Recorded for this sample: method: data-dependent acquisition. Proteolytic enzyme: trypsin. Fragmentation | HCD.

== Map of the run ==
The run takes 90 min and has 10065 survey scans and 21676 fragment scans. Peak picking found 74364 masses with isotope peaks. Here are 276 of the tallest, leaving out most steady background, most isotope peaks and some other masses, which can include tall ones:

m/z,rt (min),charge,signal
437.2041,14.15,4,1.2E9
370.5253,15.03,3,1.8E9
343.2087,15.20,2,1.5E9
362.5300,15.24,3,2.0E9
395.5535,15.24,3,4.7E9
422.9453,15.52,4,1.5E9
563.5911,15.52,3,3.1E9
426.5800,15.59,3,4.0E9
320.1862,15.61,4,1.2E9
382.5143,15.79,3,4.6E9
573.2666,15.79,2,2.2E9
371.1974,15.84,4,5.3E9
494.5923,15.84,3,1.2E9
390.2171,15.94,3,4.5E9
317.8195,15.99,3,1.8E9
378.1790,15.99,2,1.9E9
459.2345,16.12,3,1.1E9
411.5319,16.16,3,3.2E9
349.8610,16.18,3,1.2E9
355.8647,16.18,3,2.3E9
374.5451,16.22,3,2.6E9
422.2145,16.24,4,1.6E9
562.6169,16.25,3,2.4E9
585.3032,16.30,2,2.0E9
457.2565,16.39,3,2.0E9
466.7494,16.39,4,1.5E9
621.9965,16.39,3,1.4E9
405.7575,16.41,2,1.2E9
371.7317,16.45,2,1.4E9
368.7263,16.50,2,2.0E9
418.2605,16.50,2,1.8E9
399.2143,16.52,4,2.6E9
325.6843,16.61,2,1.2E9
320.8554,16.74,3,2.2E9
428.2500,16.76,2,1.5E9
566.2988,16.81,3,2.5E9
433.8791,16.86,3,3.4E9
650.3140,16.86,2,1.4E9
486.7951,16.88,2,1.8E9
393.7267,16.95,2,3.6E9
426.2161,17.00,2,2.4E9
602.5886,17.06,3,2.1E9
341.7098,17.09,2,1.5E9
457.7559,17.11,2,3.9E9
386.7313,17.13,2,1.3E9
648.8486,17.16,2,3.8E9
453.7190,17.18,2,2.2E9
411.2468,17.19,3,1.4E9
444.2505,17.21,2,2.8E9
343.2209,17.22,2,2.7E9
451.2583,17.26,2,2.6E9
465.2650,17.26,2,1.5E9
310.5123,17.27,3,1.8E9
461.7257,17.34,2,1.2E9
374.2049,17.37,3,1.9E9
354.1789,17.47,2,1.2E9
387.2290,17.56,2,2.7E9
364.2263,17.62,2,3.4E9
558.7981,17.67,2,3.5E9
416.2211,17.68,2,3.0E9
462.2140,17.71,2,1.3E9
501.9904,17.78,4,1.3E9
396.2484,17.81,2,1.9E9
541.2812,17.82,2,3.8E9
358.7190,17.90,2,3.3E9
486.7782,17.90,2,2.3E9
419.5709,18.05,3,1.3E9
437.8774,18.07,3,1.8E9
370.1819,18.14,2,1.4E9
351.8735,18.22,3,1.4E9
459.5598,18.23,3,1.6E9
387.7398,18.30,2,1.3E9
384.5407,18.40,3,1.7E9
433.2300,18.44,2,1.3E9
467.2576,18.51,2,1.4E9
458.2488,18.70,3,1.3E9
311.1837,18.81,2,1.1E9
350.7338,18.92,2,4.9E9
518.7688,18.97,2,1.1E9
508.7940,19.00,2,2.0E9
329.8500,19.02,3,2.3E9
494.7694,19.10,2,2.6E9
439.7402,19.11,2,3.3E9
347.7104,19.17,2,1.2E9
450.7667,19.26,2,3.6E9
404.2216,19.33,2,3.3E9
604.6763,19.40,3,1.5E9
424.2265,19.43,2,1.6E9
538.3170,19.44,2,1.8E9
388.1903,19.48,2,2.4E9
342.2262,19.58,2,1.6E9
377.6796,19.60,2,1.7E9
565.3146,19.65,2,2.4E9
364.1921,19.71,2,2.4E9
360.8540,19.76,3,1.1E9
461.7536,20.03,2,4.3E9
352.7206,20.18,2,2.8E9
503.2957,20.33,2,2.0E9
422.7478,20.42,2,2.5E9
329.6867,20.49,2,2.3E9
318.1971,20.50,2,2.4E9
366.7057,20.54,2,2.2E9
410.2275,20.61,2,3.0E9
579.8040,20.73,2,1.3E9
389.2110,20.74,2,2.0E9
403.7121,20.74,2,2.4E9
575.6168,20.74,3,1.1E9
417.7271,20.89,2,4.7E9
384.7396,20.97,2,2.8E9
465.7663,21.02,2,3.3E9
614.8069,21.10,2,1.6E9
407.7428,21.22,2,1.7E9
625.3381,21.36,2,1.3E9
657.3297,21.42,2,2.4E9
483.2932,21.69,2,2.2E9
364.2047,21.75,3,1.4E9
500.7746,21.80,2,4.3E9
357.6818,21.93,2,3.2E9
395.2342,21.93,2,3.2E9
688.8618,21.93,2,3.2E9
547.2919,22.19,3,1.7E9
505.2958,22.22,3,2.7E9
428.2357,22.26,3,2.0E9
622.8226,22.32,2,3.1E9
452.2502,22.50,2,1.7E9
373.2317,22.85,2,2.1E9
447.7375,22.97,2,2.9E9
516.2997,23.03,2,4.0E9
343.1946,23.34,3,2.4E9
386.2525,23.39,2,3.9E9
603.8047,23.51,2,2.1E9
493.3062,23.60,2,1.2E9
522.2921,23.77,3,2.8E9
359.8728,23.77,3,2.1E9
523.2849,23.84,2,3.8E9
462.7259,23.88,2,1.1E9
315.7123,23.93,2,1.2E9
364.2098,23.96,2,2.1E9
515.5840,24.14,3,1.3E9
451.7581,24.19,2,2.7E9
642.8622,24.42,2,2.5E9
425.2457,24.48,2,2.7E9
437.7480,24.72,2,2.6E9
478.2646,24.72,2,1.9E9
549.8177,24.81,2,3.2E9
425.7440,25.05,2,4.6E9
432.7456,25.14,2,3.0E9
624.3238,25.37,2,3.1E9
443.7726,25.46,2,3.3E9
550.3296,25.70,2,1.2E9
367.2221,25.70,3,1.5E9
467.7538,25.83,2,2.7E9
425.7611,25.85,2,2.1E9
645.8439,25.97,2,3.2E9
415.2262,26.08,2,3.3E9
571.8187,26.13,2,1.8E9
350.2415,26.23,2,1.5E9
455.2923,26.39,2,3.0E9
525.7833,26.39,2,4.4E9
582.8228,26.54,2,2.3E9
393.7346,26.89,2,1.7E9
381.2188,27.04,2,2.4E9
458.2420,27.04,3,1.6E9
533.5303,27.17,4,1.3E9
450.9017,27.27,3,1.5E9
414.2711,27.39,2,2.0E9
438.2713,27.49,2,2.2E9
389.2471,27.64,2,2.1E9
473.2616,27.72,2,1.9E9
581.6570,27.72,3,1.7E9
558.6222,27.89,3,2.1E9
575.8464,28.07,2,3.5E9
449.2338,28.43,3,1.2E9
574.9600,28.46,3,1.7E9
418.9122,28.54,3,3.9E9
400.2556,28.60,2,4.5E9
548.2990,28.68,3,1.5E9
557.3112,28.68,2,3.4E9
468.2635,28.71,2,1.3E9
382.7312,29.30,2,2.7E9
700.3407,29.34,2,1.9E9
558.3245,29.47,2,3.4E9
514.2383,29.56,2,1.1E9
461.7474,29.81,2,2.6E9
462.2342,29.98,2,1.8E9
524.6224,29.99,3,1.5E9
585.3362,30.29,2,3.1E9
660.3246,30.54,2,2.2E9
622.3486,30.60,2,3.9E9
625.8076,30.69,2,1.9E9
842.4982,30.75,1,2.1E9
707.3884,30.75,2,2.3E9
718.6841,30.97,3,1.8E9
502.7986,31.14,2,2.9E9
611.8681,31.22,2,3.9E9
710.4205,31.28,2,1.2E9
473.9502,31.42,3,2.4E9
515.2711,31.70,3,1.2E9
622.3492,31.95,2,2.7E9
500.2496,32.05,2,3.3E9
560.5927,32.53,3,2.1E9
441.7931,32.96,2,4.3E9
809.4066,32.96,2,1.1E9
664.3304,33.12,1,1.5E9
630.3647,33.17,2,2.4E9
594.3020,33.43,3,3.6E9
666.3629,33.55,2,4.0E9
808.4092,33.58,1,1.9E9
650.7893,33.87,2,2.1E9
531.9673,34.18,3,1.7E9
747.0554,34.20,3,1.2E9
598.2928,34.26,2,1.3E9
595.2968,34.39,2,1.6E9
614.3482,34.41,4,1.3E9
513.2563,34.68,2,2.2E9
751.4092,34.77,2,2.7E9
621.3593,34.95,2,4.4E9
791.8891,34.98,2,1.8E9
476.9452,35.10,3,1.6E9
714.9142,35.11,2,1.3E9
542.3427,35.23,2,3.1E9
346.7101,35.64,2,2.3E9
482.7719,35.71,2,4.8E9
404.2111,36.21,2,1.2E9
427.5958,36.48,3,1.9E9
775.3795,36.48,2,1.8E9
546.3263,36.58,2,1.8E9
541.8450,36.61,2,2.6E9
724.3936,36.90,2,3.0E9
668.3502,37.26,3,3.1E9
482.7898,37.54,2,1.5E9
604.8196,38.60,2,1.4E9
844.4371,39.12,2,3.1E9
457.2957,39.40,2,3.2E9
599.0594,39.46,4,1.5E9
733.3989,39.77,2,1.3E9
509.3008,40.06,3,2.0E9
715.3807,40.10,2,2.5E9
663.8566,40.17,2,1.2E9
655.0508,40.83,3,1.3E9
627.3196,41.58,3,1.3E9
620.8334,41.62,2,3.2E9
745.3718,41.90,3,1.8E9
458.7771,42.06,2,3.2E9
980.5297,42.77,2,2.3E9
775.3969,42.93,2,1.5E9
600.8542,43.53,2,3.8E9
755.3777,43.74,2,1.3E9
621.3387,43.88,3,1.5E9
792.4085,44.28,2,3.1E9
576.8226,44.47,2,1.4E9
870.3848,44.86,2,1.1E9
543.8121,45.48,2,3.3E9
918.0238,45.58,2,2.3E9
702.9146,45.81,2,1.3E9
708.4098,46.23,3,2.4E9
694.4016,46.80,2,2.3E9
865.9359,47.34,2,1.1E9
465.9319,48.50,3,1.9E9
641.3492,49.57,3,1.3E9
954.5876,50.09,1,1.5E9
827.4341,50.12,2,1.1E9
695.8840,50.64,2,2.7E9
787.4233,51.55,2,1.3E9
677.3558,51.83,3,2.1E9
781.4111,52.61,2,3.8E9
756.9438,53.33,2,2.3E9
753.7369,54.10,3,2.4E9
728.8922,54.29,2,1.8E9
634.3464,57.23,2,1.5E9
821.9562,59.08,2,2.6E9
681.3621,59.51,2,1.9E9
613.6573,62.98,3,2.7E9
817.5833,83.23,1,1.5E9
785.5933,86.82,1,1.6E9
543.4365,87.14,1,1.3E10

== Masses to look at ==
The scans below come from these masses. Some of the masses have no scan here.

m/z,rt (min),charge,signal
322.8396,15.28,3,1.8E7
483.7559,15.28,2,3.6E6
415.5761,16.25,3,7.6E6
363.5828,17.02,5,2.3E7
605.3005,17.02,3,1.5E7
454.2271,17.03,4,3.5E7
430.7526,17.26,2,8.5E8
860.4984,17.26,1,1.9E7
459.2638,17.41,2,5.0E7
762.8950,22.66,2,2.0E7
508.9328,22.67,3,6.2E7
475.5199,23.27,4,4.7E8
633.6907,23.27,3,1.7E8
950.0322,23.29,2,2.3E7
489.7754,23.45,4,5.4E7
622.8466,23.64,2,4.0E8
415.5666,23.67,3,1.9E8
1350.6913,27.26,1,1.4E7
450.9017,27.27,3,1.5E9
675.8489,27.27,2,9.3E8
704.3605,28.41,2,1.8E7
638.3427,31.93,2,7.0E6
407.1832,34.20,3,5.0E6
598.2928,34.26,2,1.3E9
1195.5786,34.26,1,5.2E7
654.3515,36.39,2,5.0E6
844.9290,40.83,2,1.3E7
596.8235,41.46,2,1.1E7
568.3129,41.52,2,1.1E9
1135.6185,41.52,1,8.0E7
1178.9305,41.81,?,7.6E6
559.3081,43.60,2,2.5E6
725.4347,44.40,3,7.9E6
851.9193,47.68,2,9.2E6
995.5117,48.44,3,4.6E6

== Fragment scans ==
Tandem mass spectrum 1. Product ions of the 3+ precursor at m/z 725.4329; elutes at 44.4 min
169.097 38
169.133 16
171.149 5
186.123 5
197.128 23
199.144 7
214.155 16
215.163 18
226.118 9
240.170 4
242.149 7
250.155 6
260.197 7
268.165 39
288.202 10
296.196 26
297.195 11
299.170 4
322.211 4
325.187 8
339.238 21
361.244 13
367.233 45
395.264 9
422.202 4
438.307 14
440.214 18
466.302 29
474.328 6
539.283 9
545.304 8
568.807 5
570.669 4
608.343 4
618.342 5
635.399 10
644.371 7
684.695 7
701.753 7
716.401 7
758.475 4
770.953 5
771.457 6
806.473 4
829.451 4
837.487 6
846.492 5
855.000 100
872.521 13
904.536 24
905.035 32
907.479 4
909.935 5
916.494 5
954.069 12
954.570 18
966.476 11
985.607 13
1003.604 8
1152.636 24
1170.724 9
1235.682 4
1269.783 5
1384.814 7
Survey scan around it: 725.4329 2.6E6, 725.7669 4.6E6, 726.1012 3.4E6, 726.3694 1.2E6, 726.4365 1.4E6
Labelled peaks: y2 at 260.197, y3 at 361.244, y4 at 474.328, y7 at 758.475, y8 at 872.521, y9 at 985.607, y10 at 1170.724, y11 at 1269.783, y11++ at 635.399, y12 at 1384.814, y14++ at 770.953, y15++ at 806.473, y16++ at 855.000, y17++ at 904.536, y18++ at 954.069, y19++ at 1003.604, y20+++ at 701.753, b2 at 169.097, b3 at 268.165, b4 at 367.233, b5 at 466.302, y16-NH3++ at 846.492, b3-H2O at 250.155, a3 at 240.170, a4 at 339.238, a5 at 438.307, int PV-CO at 169.133, int VV-CO at 171.149, int PV at 197.128, int VV at 199.144, int PAG at 226.118, int PVV at 296.196, int VPAG at 325.187, int PVVV at 395.264, int PAGVD at 440.214, int PAGVDV at 539.283, y14++ isotope at 771.457, y17++ isotope at 905.035, y18++ isotope at 954.570
Possible identities:
  APVVVPAGVDVK(+57.02)INGQVITIK [0.90]

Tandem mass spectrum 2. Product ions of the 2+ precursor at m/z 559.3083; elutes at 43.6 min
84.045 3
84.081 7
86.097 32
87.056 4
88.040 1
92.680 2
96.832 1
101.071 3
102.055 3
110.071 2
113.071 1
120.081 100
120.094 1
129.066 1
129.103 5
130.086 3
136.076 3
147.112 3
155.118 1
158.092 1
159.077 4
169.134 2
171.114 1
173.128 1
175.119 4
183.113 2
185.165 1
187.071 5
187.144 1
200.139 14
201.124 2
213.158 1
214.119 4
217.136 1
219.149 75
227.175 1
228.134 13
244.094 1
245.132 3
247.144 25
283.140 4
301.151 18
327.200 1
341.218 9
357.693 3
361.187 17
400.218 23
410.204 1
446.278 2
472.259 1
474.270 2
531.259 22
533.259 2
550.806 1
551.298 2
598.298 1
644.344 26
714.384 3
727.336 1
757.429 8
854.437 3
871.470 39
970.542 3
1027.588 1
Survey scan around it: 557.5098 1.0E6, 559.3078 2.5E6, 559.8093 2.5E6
Labelled peaks: y1 at 147.112, y3 at 301.151, y4 at 400.218, y5 at 531.259, y6 at 644.344, y7 at 757.429, y8 at 871.470, y9 at 970.542, b2 at 247.144, b3 at 361.187, b4 at 474.270, y1-H2O at 129.103, y1-NH3 at 130.086, y3-H2O at 283.140, y8-NH3 at 854.437, a2 at 219.149, a4 at 446.278, int NI-CO at 200.139, int VN at 214.119, int LM-CO at 217.136, int IL at 227.175, int NI at 228.134, int LM at 245.132, int VNI at 327.200, int NIL at 341.218, int NILM at 472.259, K-NH3 immonium at 84.081, L/I immonium at 86.097, N immonium at 87.056, F immonium at 120.081
Possible identities:
  FVNILMVD(-18.01)GK [0.90]

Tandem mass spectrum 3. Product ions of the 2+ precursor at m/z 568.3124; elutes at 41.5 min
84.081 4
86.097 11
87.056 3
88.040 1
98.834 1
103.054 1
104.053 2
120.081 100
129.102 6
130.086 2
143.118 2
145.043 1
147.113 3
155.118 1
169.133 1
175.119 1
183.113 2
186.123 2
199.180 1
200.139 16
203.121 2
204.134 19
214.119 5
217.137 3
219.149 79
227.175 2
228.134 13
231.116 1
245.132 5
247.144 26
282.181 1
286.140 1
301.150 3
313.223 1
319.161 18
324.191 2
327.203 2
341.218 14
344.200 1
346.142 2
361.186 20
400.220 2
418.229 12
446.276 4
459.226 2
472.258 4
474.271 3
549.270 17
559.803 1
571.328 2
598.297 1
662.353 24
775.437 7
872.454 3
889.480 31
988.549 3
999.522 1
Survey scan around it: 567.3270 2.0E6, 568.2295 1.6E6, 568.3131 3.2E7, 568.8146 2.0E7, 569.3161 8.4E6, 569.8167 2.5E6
Compared with scan 2, this peptide measures about 18.01 Da heavier. Recurring here: scan 2's b2, b3, b4 and y1. Shifted by that mass: that scan's y3 to 319.161, y4 to 418.229, y5 to 549.270, y6 to 662.353, y7 to 775.437.
Labelled peaks: y1 at 147.113, y2 at 204.134, y3 at 319.161, y4 at 418.229, y5 at 549.270, y6 at 662.353, y7 at 775.437, y8 at 889.480, y9 at 988.549, b2 at 247.144, b3 at 361.186, b4 at 474.271, y1-H2O at 129.102, y1-NH3 at 130.086, y2-H2O at 186.123, y3-H2O at 301.150, y4-H2O at 400.220, y8-NH3 at 872.454, a2 at 219.149, a4 at 446.276, p-NH3++ at 559.803, int IL-CO at 199.180, int NI-CO at 200.139, int MV-CO at 203.121, int VN at 214.119, int LM-CO at 217.137, int IL at 227.175, int NI at 228.134, int MV at 231.116, int LM at 245.132, int VNI at 327.203, int NIL at 341.218, int LMV at 344.200, int MVD at 346.142, int LMVD at 459.226, int NILM at 472.258, K-NH3 immonium at 84.081, L/I immonium at 86.097, N immonium at 87.056, D immonium at 88.040, M immonium at 104.053, F immonium at 120.081
Possible identities:
  FVNILMVDGK [0.99]

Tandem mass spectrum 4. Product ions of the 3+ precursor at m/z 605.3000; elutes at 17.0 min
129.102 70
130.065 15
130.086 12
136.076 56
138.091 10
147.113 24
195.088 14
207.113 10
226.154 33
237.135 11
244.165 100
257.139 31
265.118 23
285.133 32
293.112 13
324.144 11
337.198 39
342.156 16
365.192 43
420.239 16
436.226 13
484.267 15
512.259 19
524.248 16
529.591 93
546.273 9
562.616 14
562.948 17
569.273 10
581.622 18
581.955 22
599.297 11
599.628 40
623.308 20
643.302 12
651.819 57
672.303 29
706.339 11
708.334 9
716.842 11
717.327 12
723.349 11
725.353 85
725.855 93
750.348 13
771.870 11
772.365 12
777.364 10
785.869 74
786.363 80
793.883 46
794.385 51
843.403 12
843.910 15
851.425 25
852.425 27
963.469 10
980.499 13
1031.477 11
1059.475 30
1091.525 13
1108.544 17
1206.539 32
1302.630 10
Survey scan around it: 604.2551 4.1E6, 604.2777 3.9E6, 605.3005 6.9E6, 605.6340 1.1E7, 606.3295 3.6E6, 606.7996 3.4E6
Labelled peaks: y1 at 147.113, y2 at 244.165, y5 at 723.349, y7 at 980.499, y8 at 1108.544, y9++ at 623.308, y10 at 1302.630, y10++ at 651.819, y11++ at 725.353, y12++ at 793.883, y12+++ at 529.591, y13+++ at 562.616, y14+++ at 581.622, b4 at 365.192, b5 at 512.259, b7 at 706.339, b10++ at 546.273, b13++ at 785.869, y1-H2O at 129.102, y1-NH3 at 130.086, y2-H2O at 226.154, y7-NH3 at 963.469, y8-NH3 at 1091.525, y10-NH3++ at 643.302, y11-NH3++ at 716.842, a4 at 337.198, a5 at 484.267, p-H2O+++ at 599.297, p-NH3+++ at 599.628, int GH at 195.088, int VH at 237.135, int HF-CO at 257.139, int HF at 285.133, int HFG at 342.156, Y immonium at 136.076, y13+++ isotope at 562.948, y14+++ isotope at 581.955, y11++ isotope at 725.855, b13++ isotope at 786.363, y12++ isotope at 794.385
Possible identities:
  AGVHFGHQTRYW(+15.99)NPK [0.70]

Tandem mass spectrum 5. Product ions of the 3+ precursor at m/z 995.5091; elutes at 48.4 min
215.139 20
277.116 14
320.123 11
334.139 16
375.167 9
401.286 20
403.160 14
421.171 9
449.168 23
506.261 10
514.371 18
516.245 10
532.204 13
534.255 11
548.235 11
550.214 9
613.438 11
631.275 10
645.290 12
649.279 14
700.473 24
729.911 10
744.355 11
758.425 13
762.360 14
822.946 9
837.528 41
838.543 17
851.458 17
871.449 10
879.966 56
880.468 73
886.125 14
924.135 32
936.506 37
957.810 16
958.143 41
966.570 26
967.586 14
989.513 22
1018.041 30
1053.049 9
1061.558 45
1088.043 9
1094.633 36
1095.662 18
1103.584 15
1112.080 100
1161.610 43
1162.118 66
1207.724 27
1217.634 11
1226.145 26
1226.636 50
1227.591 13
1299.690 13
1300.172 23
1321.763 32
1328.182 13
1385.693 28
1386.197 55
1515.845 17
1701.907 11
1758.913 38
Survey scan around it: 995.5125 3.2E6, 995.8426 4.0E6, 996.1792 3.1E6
Labelled peaks: y3 at 401.286, y4 at 514.371, y5 at 613.438, y6 at 700.473, y7 at 837.528, y8 at 966.570, y9 at 1094.633, y10 at 1207.724, y11 at 1321.763, y12++ at 729.911, y13 at 1515.845, y13++ at 758.425, y14++ at 822.946, y15 at 1701.907, y15++ at 851.458, y16 at 1758.913, y16++ at 879.966, y17++ at 936.506, y18++ at 1018.041, y19++ at 1061.558, y20++ at 1112.080, y21++ at 1161.610, y22++ at 1226.145, y24++ at 1328.182, y25++ at 1385.693, y25+++ at 924.135, y26+++ at 957.810, b2 at 215.139, b5 at 534.255, b7 at 762.360, y16-NH3++ at 871.449, y19-NH3++ at 1053.049, y22-NH3++ at 1217.634, b5-H2O at 516.245, b6-H2O at 645.290, b7-H2O at 744.355, a5 at 506.261, p-H2O+++ at 989.513, int FE at 277.116, int N(+0.98)GF at 320.123, int GFE at 334.139, int TN(+0.98)GF at 421.171, int N(+0.98)GFE at 449.168, y16++ isotope at 880.468, y26+++ isotope at 958.143, y21++ isotope at 1162.118, y22++ isotope at 1226.636, y25++ isotope at 1386.197
Possible identities:
  LTN(+0.98)GFEVTSYIGGEGHNLQEHSVILIR [0.98]

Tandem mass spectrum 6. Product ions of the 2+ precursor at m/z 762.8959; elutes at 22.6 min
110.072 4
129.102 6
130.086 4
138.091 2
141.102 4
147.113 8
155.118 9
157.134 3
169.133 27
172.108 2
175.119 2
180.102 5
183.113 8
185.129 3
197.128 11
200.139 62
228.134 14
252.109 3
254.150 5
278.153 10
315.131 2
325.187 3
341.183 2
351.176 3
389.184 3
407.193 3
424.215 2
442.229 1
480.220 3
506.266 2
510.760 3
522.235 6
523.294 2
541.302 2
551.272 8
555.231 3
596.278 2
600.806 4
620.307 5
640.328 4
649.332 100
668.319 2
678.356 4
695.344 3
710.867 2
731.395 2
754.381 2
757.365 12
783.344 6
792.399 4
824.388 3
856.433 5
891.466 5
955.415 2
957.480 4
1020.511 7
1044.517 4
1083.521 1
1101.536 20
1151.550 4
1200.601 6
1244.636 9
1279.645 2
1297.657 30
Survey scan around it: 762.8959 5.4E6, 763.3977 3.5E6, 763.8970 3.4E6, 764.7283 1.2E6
Labelled peaks: y1 at 147.113, y2 at 278.153, y3 at 407.193, y4 at 506.266, y5 at 620.307, y6 at 757.365, y7 at 856.433, y8 at 957.480, y9 at 1044.517, y10 at 1101.536, y10++ at 551.272, y11 at 1200.601, y11++ at 600.806, y12 at 1297.657, y12++ at 649.332, b2 at 228.134, b3 at 325.187, y1-H2O at 129.102, y1-NH3 at 130.086, y3-H2O at 389.184, y10-H2O at 1083.521, y12-H2O at 1279.645, y12-H2O++ at 640.328, a2 at 200.139, p-NH3++ at 754.381, int PV-CO at 169.133, int PV at 197.128, int HN at 252.109, int PVG at 254.150, int PVGS at 341.183, int VHN at 351.176, int PVGST at 442.229, int HNVE at 480.220, H immonium at 110.072
Possible identities:
  NIPVGSTVHNVEMK [0.99]

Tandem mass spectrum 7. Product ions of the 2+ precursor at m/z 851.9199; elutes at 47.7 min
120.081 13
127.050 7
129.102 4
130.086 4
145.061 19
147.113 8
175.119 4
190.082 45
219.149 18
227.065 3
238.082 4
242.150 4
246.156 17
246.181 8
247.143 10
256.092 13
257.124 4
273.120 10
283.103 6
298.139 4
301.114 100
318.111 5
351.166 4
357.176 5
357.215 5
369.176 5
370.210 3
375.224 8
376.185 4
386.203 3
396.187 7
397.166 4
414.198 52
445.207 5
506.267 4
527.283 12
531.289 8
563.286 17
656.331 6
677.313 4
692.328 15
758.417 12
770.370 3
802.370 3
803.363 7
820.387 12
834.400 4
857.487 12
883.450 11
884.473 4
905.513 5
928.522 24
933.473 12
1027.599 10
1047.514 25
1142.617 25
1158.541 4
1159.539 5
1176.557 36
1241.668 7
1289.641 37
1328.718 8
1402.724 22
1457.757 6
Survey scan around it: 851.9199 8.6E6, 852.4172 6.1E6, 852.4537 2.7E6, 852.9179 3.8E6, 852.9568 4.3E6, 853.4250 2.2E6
Labelled peaks: y1 at 147.113, y2 at 246.181, y3 at 375.224, y4 at 506.267, y5 at 563.286, y6 at 692.328, y7 at 820.387, y8 at 933.473, y9 at 1047.514, y10 at 1176.557, y11 at 1289.641, y12 at 1402.724, b2 at 301.114, b3 at 414.198, b4 at 527.283, b5 at 656.331, b6 at 770.370, b7 at 883.450, y1-H2O at 129.102, y1-NH3 at 130.086, y3-H2O at 357.215, y7-H2O at 802.370, y7-NH3 at 803.363, y10-H2O at 1158.541, y10-NH3 at 1159.539, b2-H2O at 283.103, b3-H2O at 396.187, a1 at 145.061, a2 at 273.120, a3 at 386.203, int QL at 242.150, int EGM at 318.111, int LEN at 357.176
Possible identities:
  (+57.02)-DQLLENLQEGMEVK [0.45]
  D(+57.02)QLLENLQEGMEVK [0.25]

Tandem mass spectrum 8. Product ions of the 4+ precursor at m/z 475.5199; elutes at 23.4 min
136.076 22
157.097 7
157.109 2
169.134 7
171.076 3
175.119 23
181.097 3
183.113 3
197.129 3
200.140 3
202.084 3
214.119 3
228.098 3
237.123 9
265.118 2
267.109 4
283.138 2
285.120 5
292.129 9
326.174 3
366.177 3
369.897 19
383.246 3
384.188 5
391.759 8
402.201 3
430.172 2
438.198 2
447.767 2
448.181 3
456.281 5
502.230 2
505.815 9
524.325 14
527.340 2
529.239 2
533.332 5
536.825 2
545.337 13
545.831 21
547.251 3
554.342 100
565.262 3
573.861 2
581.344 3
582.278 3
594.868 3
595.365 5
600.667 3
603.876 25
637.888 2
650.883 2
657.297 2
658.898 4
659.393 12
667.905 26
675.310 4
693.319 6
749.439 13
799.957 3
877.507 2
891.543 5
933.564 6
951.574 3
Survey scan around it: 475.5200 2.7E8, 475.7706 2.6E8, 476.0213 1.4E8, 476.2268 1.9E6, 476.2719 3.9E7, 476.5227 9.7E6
Labelled peaks: y1 at 175.119, y4 at 527.340, y6++ at 391.759, y7++ at 456.281, y8++ at 505.815, y9++ at 554.342, y9+++ at 369.897, y10++ at 603.876, y11++ at 667.905, y12++ at 749.439, y13++ at 799.957, y16+++ at 600.667, b2 at 157.097, b3 at 214.119, b5 at 402.201, b6 at 565.262, b7 at 693.319, y1-H2O at 157.109, y6-NH3++ at 383.246, y7-NH3++ at 447.767, y9-H2O++ at 545.337, y9-NH3++ at 545.831, y10-H2O++ at 594.868, y10-NH3++ at 595.365, y11-H2O++ at 658.898, y11-NH3++ at 659.393, b4-H2O at 283.138, b5-H2O at 384.188, b6-H2O at 547.251, b7-H2O at 675.310, int VP-CO at 169.134, int VP at 197.129, int GGS at 202.084, int TY-CO at 237.123, int TY at 265.118, int YQ at 292.129, int PVE at 326.174, int PVEVR at 581.344, Y immonium at 136.076
Possible identities:
  VGGSTYQVPVEVRPVRR [0.99]

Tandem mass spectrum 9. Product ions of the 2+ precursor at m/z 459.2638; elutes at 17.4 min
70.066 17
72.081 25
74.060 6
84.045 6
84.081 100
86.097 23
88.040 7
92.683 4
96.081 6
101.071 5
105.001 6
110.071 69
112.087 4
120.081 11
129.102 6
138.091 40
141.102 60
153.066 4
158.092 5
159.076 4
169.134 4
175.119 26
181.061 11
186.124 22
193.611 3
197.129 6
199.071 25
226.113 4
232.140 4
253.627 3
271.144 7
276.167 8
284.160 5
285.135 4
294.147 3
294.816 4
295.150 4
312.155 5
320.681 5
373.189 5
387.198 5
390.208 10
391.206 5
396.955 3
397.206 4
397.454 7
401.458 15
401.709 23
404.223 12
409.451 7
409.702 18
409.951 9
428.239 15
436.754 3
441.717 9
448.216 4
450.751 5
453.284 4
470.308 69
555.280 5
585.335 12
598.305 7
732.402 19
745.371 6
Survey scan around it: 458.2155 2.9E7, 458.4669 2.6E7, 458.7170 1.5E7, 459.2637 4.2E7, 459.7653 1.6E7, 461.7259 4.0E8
Labelled peaks: y1 at 175.119, y4 at 470.308, y5 at 585.335, y6 at 732.402, b3 at 448.216, y1-NH3 at 158.092, y4-NH3 at 453.284, p-NH3++ at 450.751, int DPV at 312.155, P immonium at 70.066, V immonium at 72.081, D immonium at 88.040, R-NH3 immonium at 112.087, F immonium at 120.081
Possible identities:
  K(+57.02)FDPVVR [0.60]
  (+57.02)-KFDPVVR [0.30]

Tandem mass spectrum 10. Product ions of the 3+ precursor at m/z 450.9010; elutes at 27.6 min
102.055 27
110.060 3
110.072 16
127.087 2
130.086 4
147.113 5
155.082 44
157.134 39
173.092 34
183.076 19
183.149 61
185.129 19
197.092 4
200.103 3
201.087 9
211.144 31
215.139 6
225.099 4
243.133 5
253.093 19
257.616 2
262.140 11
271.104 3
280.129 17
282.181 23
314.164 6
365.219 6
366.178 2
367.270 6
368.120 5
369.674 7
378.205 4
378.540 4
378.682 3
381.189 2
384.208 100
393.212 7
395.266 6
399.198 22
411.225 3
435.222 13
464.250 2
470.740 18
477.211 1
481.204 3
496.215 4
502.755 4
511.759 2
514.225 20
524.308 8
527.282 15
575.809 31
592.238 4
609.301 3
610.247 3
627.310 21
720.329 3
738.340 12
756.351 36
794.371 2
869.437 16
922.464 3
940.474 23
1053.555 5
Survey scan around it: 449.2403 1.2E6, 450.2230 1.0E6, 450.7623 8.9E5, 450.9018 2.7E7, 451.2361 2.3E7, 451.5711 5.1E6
Labelled peaks: y1 at 147.113, y2 at 262.140, y3 at 399.198, y3++ at 200.103, y4 at 514.225, y4++ at 257.616, y5 at 627.310, y6 at 756.351, y6++ at 378.682, y7 at 869.437, y7++ at 435.222, y8 at 940.474, y8++ at 470.740, y9 at 1053.555, y9++ at 527.282, y10++ at 575.809, y10+++ at 384.208, b2 at 201.087, b4 at 411.225, y1-NH3 at 130.086, y3-H2O at 381.189, y4-H2O at 496.215, y5-H2O at 609.301, y6-H2O at 738.340, y6-H2O++ at 369.674, y8-H2O at 922.464, b2-H2O at 183.076, b3-H2O at 280.129, b4-H2O at 393.212, b5-H2O at 464.250, a1 at 102.055, a2 at 173.092, int LA-CO at 157.134, int PL-CO at 183.149, int LA at 185.129, int PL at 211.144, int IE-CO at 215.139, int DH-CO at 225.099, int IE at 243.133, int DH at 253.093, int APL at 282.181, int LDH at 366.178, int DHD at 368.120, int PLAI at 395.266, int LDHD at 481.204, int PLAIE at 524.308, H immonium at 110.072
Possible identities:
  EAPLAIELDHDK [0.99]

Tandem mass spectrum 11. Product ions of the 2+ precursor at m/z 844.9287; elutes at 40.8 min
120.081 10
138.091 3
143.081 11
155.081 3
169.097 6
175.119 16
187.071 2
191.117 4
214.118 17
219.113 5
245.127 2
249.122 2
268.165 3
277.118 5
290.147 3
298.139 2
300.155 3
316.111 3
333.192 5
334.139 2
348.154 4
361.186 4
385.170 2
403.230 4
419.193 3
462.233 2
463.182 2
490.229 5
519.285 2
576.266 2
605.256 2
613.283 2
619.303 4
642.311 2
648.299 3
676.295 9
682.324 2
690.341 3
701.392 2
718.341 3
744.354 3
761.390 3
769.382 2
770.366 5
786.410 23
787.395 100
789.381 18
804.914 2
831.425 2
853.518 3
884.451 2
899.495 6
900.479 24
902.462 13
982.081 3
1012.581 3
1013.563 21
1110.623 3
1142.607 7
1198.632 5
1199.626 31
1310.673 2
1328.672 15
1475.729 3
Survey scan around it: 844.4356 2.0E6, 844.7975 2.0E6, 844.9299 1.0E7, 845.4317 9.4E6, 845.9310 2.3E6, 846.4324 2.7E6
Labelled peaks: y1 at 175.119, y2 at 290.147, y3 at 403.230, y5 at 619.303, y6 at 690.341, y7 at 787.395, y8 at 900.479, y9 at 1013.563, y10 at 1142.607, y11 at 1199.626, y12 at 1328.672, y13 at 1475.729, b2 at 143.081, b3 at 214.118, b4 at 361.186, b5 at 490.229, b7 at 676.295, b8 at 789.381, b9 at 902.462, y7-H2O at 769.382, y7-NH3 at 770.366, b9-H2O at 884.451, a4 at 333.192, a5 at 462.233, a7 at 648.299, int PA at 169.097, int EG at 187.071, int AF-CO at 191.117, int AF at 219.113, int FE-CO at 249.122, int FE at 277.118, int GEL at 300.155, int EGE at 316.111, int FEG at 334.139, int AFE at 348.154, int PASQ(+0.98) at 385.170, int AAFE at 419.193, int FEGE at 463.182, int PASQ(+0.98)ID at 613.283, F immonium at 120.081
Possible identities:
  AAAFEGELIPASQ(+0.98)IDR [0.95]

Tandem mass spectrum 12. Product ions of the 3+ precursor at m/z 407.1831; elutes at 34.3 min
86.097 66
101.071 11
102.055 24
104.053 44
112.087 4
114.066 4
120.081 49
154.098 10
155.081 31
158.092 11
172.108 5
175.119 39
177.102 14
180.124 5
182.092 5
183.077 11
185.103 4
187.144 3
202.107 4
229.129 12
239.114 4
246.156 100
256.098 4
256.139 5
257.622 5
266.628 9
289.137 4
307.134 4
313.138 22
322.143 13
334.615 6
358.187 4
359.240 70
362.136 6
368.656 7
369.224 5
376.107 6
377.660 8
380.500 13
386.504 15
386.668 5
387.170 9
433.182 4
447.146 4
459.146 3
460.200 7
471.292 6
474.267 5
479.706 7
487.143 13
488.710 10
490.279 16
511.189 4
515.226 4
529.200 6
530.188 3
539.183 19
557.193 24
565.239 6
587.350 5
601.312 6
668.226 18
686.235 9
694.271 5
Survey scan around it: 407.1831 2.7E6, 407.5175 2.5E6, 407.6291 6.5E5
Labelled peaks: y1 at 175.119, y2 at 246.156, y3 at 359.240, y3++ at 180.124, y4 at 490.279, y5++ at 322.143, y6++ at 386.668, y7++ at 460.200, y7+++ at 307.134, y1-NH3 at 158.092, y2-NH3 at 229.129, y5-H2O++ at 313.138, y6-H2O++ at 377.660, b2-H2O at 182.092, b2-NH3 at 183.077, a1 at 101.071, a2 at 172.108, L/I immonium at 86.097, E immonium at 102.055, M immonium at 104.053, R-NH3 immonium at 112.087, F immonium at 120.081
Possible identities:
  QATFEEMIAR plus an aluminium ion in place of three protons (+23.958 Da), site not determined [0.90]

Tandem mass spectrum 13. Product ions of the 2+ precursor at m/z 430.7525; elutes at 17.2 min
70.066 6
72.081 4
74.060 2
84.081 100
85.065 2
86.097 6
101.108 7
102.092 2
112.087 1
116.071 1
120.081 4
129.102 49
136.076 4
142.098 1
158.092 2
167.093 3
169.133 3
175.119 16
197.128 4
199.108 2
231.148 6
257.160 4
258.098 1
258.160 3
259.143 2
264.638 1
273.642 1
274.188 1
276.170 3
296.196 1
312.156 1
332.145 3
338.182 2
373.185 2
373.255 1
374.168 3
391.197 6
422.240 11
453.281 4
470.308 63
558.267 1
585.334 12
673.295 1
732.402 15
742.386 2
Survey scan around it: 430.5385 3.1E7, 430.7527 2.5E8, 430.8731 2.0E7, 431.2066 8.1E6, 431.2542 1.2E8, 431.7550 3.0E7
Labelled peaks: y1 at 175.119, y2 at 274.188, y3 at 373.255, y4 at 470.308, y5 at 585.334, y6 at 732.402, b2 at 276.170, b3 at 391.197, y1-NH3 at 158.092, y2-NH3 at 257.160, y4-NH3 at 453.281, b2-H2O at 258.160, b2-NH3 at 259.143, b3-H2O at 373.185, b3-NH3 at 374.168, a1 at 101.108, p-NH3++ at 422.240, int PV-CO at 169.133, int PV at 197.128, int PVV at 296.196, int DPV at 312.156, P immonium at 70.066, V immonium at 72.081, K-NH3 immonium at 84.081, R-NH3 immonium at 112.087, F immonium at 120.081
Possible identities:
  KFDPVVR [0.99]

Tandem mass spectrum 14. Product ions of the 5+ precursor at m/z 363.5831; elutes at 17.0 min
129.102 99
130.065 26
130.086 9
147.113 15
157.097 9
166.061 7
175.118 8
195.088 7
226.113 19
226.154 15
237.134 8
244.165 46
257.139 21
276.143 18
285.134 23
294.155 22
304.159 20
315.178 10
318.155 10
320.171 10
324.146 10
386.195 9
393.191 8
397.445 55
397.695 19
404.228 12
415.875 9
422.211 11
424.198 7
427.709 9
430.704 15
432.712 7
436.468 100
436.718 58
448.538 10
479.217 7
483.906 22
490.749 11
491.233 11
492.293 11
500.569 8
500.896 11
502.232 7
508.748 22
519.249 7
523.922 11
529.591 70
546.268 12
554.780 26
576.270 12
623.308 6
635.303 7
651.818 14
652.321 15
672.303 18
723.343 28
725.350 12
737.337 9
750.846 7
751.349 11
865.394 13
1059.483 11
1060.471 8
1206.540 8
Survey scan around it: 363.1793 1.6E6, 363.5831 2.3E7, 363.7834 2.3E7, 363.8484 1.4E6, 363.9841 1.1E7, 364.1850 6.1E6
Labelled peaks: y1 at 147.113, y2 at 244.165, y5 at 723.343, y7++ at 490.749, y8++ at 554.780, y9++ at 623.308, y9+++ at 415.875, y10++ at 651.818, y11++ at 725.350, y11+++ at 483.906, y12+++ at 529.591, y12^5 at 318.155, y1-H2O at 129.102, y1-NH3 at 130.086, y2-H2O at 226.154, b6-H2O++ at 276.143, int GVH at 294.155, int HFGH at 479.217, y10++ isotope at 652.321
Possible identities:
  AGVHFGHQTRYW(+15.99)NPK [0.70]

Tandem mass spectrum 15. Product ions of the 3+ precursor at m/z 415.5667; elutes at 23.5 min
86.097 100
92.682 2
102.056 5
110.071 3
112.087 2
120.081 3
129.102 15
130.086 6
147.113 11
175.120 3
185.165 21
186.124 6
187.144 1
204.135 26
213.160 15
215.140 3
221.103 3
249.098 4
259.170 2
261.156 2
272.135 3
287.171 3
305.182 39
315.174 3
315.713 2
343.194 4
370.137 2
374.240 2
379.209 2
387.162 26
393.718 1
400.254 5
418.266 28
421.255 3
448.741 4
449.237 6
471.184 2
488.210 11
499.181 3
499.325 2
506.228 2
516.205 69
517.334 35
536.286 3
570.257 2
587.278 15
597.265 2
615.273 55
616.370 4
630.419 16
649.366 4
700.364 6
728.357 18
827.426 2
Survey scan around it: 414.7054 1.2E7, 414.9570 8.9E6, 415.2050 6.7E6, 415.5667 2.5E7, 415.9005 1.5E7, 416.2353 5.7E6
Labelled peaks: y1 at 147.113, y2 at 204.135, y3 at 305.182, y4 at 418.266, y5 at 517.334, y5++ at 259.170, y6 at 630.419, y6++ at 315.713, b2 at 272.135, b3 at 387.162, b4 at 516.205, b5 at 615.273, b6 at 728.357, b7 at 827.426, y1-H2O at 129.102, y1-NH3 at 130.086, y2-H2O at 186.124, y3-H2O at 287.171, y4-H2O at 400.254, y5-H2O at 499.325, y8-NH3++ at 421.255, y10-NH3++ at 536.286, b3-NH3 at 370.137, b4-NH3 at 499.181, b5-H2O at 597.265, a4 at 488.210, a5 at 587.278, a6 at 700.364, int VI-CO at 185.165, int LT-CO at 187.144, int VI at 213.160, int LT at 215.140, L/I immonium at 86.097, E immonium at 102.056, R-NH3 immonium at 112.087
Possible identities:
  RDDEVIVLTGK [0.99]

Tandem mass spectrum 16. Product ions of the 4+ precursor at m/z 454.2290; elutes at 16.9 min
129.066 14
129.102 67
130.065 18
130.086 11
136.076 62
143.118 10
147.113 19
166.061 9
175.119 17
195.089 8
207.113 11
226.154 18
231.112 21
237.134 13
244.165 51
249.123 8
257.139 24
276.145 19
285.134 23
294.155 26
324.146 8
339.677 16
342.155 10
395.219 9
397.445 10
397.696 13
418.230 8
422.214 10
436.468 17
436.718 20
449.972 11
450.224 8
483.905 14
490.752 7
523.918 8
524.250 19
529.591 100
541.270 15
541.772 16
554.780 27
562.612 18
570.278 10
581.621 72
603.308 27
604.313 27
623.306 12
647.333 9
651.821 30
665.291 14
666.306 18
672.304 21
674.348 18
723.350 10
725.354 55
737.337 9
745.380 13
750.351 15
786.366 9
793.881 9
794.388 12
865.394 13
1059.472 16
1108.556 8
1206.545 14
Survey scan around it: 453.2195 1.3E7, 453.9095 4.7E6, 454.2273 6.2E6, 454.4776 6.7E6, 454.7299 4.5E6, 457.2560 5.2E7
Labelled peaks: y1 at 147.113, y2 at 244.165, y5 at 723.350, y7++ at 490.752, y8 at 1108.556, y8++ at 554.780, y9++ at 623.306, y10++ at 651.821, y11++ at 725.354, y11+++ at 483.905, y12++ at 793.881, y12+++ at 529.591, y12++++ at 397.445, y13+++ at 562.612, y13++++ at 422.214, y14+++ at 581.621, y14++++ at 436.468, b2 at 129.066, b13+++ at 524.250, y1-H2O at 129.102, y1-NH3 at 130.086, y2-H2O at 226.154, p-NH3++++ at 449.972, int GH at 195.089, int VH at 237.134, int HF-CO at 257.139, int HF at 285.134, int GVH at 294.155, int HFG at 342.155, Y immonium at 136.076, y12++++ isotope at 397.696, y14++++ isotope at 436.718, p-NH3++++ isotope at 450.224, y12++ isotope at 794.388
Possible identities:
  AGVHFGHQTRYW(+15.99)NPK [0.70]

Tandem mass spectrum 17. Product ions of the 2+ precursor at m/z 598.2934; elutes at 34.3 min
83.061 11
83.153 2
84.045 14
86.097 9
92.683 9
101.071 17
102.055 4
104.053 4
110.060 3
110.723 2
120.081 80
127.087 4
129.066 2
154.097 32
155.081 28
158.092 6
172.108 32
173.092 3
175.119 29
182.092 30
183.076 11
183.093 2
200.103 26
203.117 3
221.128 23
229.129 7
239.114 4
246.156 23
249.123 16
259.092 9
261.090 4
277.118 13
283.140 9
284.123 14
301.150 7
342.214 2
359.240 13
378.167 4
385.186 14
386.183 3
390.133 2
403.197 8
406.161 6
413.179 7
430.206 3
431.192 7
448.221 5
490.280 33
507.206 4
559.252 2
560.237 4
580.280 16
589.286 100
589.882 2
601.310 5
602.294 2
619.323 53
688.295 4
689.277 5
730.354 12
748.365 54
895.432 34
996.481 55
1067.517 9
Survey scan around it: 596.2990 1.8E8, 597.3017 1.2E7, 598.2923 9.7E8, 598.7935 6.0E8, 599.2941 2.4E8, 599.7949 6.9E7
Against scan 12, this peptide measures about 23.96 Da lighter. Recurring here: that scan's y1, y2, y3 and y4.
Labelled peaks: y1 at 175.119, y2 at 246.156, y3 at 359.240, y4 at 490.280, y5 at 619.323, y6 at 748.365, y7 at 895.432, y8 at 996.481, y9 at 1067.517, b2 at 200.103, b3 at 301.150, b4 at 448.221, y1-NH3 at 158.092, y2-NH3 at 229.129, y3-NH3 at 342.214, y5-H2O at 601.310, y5-NH3 at 602.294, y6-H2O at 730.354, b2-H2O at 182.092, b2-NH3 at 183.076, b3-H2O at 283.140, b3-NH3 at 284.123, b4-H2O at 430.206, b4-NH3 at 431.192, b5-H2O at 559.252, b5-NH3 at 560.237, b6-H2O at 688.295, b6-NH3 at 689.277, a1 at 101.071, a2 at 172.108, p-H2O++ at 589.286, int AT-H2O at 155.081, int AT at 173.092, int TF-CO at 221.128, int TF at 249.123, int EE at 259.092, int EM at 261.090, int FE at 277.118, int TFE at 378.167, int EEM at 390.133, int FEE at 406.161, int TFEE at 507.206, E-H2O immonium at 84.045, L/I immonium at 86.097, E immonium at 102.055, M immonium at 104.053, F immonium at 120.081, b2-H2O isotope at 183.093
Possible identities:
  QATFEEMIAR [0.99]

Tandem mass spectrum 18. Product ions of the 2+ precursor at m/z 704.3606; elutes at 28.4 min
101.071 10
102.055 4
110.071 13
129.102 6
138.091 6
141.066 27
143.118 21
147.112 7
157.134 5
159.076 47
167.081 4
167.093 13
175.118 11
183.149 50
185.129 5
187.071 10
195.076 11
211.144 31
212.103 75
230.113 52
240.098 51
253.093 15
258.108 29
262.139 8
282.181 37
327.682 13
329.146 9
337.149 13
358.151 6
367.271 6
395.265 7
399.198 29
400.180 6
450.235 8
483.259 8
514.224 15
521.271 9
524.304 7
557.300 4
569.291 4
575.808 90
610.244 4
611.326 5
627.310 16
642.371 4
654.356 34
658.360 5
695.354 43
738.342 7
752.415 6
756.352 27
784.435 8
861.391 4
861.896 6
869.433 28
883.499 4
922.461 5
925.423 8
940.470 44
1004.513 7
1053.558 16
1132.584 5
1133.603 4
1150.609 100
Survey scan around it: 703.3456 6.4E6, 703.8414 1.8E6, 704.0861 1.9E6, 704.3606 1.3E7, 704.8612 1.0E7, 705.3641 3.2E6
Compared with scan 10, the neutral mass is about 57.03 Da heavier. Shared peaks include that scan's y3, y4, y5, y6, y7, y8, y9 and y10++. Shifted by that mass: that scan's b2 to 258.108.
Labelled peaks: y1 at 147.112, y2 at 262.139, y3 at 399.198, y4 at 514.224, y5 at 627.310, y6 at 756.352, y7 at 869.433, y8 at 940.470, y9 at 1053.558, y10 at 1150.609, y10++ at 575.808, y11++ at 611.326, b2 at 258.108, y1-H2O at 129.102, y6-H2O at 738.342, y8-H2O at 922.461, b2-H2O at 240.098, b3-H2O at 337.149, b4-H2O at 450.235, b5-H2O at 521.271, a1 at 159.076, a2 at 230.113, p-H2O++ at 695.354, int LA-CO at 157.134, int PL-CO at 183.149, int LA at 185.129, int PL at 211.144, int DH at 253.093, int APL at 282.181, int PLAI at 395.265, int PLAIE at 524.304, E immonium at 102.055, H immonium at 110.071
Possible identities:
  E(+57.02)APLAIELDHDK [0.80]
  (+57.02)-EAPLAIELDHDK [0.10]

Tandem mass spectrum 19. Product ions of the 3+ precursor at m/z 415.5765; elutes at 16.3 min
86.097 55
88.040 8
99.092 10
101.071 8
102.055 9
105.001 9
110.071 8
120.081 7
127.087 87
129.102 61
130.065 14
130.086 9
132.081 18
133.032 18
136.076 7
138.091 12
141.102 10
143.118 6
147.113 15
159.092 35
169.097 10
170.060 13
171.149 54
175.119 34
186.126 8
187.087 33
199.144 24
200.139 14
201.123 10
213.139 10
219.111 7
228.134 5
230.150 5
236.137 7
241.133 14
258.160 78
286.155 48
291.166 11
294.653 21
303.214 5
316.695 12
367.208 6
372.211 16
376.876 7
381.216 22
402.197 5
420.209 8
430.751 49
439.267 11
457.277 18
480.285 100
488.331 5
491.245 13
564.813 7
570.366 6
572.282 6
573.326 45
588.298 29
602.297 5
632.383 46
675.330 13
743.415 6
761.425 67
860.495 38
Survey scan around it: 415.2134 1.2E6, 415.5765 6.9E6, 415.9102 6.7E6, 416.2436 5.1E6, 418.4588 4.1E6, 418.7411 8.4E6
Labelled peaks: y1 at 175.119, y2 at 303.214, y3 at 488.331, y5 at 632.383, y5++ at 316.695, y6 at 761.425, y6++ at 381.216, y7 at 860.495, y7++ at 430.751, y8++ at 480.285, y9++ at 573.326, b2 at 286.155, y6-H2O at 743.415, y6-H2O++ at 372.211, y9-NH3++ at 564.813, b3-H2O at 367.208, a2 at 258.160, int VV-CO at 171.149, int VV at 199.144, E immonium at 102.055, W immonium at 159.092
Possible identities:
  VWVVEGSK(+57.02)KR [0.85]

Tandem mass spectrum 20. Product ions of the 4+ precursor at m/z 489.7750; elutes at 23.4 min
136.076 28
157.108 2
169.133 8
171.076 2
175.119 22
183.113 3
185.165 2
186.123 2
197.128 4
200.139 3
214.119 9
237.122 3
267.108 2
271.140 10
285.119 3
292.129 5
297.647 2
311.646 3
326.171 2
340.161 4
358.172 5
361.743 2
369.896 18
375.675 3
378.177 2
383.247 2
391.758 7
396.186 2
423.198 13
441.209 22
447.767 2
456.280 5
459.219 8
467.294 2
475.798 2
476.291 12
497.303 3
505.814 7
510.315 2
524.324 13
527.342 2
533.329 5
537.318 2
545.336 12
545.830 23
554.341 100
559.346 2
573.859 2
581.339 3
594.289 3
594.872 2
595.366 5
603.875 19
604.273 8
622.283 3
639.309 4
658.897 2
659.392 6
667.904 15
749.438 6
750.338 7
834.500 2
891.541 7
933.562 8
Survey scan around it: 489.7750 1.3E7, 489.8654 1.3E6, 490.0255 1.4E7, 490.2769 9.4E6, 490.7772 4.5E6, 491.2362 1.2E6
Compared with scan 8, the neutral mass is about 57.02 Da heavier. The peaks in common include scan 8's y6++, y7++, y8++, y9++, y9+++, y10++, y11++ and y12++. Shifted by that mass: that scan's b2 to 214.119, b3 to 271.140, b5 to 459.219, b6 to 622.283, b7 to 750.338.
Labelled peaks: y1 at 175.119, y4 at 527.342, y6++ at 391.758, y7++ at 456.280, y8++ at 505.814, y9++ at 554.341, y9+++ at 369.896, y10++ at 603.875, y11++ at 667.904, y12++ at 749.438, b2 at 214.119, b3 at 271.140, b4 at 358.172, b5 at 459.219, b6 at 622.283, b7 at 750.338, y1-H2O at 157.108, y4-NH3 at 510.315, y6-NH3++ at 383.247, y7-NH3++ at 447.767, y8-NH3++ at 497.303, y9-H2O++ at 545.336, y9-NH3++ at 545.830, y10-H2O++ at 594.872, y10-NH3++ at 595.366, y11-H2O++ at 658.897, y11-NH3++ at 659.392, b4-H2O at 340.161, b5-H2O at 441.209, b6-H2O at 604.273, a2 at 186.123, a6 at 594.289, int VP-CO at 169.133, int VP at 197.128, int YQ at 292.129, int PVE at 326.171, int PVEVR at 581.339, Y immonium at 136.076
Possible identities:
  (+57.02)-VGGSTYQVPVEVRPVRR [0.75]

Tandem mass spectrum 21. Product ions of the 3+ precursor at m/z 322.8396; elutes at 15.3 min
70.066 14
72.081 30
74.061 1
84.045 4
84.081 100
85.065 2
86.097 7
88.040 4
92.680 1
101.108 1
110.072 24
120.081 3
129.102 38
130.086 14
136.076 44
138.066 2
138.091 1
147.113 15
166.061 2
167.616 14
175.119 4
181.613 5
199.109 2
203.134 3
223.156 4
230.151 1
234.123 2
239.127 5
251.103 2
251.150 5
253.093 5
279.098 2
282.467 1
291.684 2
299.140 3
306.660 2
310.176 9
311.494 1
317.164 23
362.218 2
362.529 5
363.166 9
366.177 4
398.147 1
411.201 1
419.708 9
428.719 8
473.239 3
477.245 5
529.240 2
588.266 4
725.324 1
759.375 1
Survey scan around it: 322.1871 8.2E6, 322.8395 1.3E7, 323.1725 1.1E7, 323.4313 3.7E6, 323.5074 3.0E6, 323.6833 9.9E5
Labelled peaks: y1 at 147.113, y1++ at 74.061, y2 at 310.176, y3 at 473.239, y4 at 588.266, y5 at 725.324, y5++ at 363.166, y6++ at 419.708, y1-H2O at 129.102, y1-NH3 at 130.086, b3-NH3 at 362.218, b3-NH3++ at 181.613, b4-NH3 at 477.245, b4-NH3++ at 239.127, a1 at 101.108, p-NH3+++ at 317.164, int LHD at 366.177, int LHDY at 529.240, K-NH3 immonium at 84.081, L/I immonium at 86.097, D immonium at 88.040, H immonium at 110.072, Y immonium at 136.076
Possible identities:
  KLHDYYK [0.99]

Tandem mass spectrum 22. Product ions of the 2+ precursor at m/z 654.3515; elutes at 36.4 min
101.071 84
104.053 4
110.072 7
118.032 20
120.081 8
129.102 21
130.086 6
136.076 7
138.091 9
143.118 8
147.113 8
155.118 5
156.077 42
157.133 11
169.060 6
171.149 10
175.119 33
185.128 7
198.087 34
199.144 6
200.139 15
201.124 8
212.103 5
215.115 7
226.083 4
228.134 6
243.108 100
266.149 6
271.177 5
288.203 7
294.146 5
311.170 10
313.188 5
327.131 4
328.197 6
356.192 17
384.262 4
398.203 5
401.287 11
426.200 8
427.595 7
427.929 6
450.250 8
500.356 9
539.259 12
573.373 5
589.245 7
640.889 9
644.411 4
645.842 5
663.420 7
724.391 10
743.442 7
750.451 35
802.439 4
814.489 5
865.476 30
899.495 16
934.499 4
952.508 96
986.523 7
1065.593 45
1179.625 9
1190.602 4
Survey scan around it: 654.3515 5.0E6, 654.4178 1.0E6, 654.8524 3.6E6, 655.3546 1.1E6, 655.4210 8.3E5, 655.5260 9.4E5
Labelled peaks: y1 at 175.119, y2 at 288.203, y3 at 401.287, y4 at 500.356, y5 at 663.420, y6 at 750.451, y7 at 865.476, y8 at 952.508, y9 at 1065.593, y10 at 1179.625, b2 at 243.108, b3 at 356.192, y2-NH3 at 271.177, y3-NH3 at 384.262, y8-H2O at 934.499, b2-NH3 at 226.083, b4-NH3 at 426.200, a1 at 101.071, a2 at 215.115, a3 at 328.197, p-NH3++ at 645.842, int NI-CO at 200.139, int IS at 201.124, int NI at 228.134, Y immonium at 136.076
Possible identities:
  (+57.02)-ANISDSYVLLR [0.85]

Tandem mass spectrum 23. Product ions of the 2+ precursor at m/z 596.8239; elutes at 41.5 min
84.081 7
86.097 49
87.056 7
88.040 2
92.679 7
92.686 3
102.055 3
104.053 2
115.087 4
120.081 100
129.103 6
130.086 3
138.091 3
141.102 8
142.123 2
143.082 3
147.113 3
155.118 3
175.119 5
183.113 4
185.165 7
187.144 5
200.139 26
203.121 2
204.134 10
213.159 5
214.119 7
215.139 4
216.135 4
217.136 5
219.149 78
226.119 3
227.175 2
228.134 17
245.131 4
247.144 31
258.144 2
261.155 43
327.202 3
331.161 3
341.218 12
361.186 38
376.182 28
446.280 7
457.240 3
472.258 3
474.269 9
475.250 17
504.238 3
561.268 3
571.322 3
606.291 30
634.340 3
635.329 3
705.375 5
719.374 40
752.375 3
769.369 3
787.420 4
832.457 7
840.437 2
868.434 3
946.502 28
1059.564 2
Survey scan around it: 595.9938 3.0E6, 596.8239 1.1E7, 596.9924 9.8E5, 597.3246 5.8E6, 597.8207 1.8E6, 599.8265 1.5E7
Relative to scan 3, the neutral mass is about 57.02 Da heavier. The peaks in common include scan 3's b2, b3, b4, y1 and y2. Shifted by that mass: that scan's y3 to 376.182, y4 to 475.250, y5 to 606.291, y6 to 719.374, y7 to 832.457.
Labelled peaks: y1 at 147.113, y2 at 204.134, y3 at 376.182, y4 at 475.250, y5 at 606.291, y6 at 719.374, y7 at 832.457, y8 at 946.502, b2 at 247.144, b3 at 361.186, b4 at 474.269, y1-H2O at 129.103, y1-NH3 at 130.086, b4-NH3 at 457.240, a2 at 219.149, int NI-CO at 200.139, int VN at 214.119, int LM-CO at 217.136, int IL at 227.175, int NI at 228.134, int LM at 245.131, int VNI at 327.202, int NIL at 341.218, int NILM at 472.258, K-NH3 immonium at 84.081, L/I immonium at 86.097, N immonium at 87.056, M immonium at 104.053, F immonium at 120.081
Possible identities:
  FVNILMVD(+57.02)GK [0.65]

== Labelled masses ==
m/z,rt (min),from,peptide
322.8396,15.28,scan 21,KLHDYYK
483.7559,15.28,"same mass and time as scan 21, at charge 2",KLHDYYK
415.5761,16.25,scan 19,VWVVEGSK(+57.02)KR
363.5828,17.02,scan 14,AGVHFGHQTRYW(+15.99)NPK (uncertain)
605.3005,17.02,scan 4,AGVHFGHQTRYW(+15.99)NPK (uncertain)
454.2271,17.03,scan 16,AGVHFGHQTRYW(+15.99)NPK (uncertain)
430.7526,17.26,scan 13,KFDPVVR
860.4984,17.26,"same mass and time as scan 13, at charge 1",KFDPVVR
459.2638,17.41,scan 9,K(+57.02)FDPVVR (site uncertain)
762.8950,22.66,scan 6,NIPVGSTVHNVEMK
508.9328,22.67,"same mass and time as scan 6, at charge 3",NIPVGSTVHNVEMK
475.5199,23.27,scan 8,VGGSTYQVPVEVRPVRR
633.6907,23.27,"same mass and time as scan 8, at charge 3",VGGSTYQVPVEVRPVRR
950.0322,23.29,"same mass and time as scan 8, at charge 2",VGGSTYQVPVEVRPVRR
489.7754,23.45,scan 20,(+57.02)-VGGSTYQVPVEVRPVRR (uncertain)
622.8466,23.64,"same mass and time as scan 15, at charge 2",RDDEVIVLTGK
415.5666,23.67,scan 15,RDDEVIVLTGK
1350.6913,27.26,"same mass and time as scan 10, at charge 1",EAPLAIELDHDK
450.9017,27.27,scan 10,EAPLAIELDHDK
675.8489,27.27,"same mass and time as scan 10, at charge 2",EAPLAIELDHDK
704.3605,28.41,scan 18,E(+57.02)APLAIELDHDK (site uncertain)
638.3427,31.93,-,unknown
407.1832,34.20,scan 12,QATFEEMIAR with an aluminium ion in place of three protons (+23.958 Da); the site is not settled
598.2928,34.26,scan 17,QATFEEMIAR
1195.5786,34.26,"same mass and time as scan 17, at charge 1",QATFEEMIAR
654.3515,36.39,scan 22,(+57.02)-ANISDSYVLLR
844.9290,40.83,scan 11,AAAFEGELIPASQ(+0.98)IDR
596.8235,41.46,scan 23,FVNILMVD(+57.02)GK (uncertain)
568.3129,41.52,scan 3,FVNILMVDGK
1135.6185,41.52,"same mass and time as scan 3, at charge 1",FVNILMVDGK
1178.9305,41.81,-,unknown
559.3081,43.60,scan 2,FVNILMVD(-18.01)GK
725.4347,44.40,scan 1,APVVVPAGVDVK(+57.02)INGQVITIK
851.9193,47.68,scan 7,(+57.02)-DQLLENLQEGMEVK (only a guess)
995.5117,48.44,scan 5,LTN(+0.98)GFEVTSYIGGEGHNLQEHSVILIR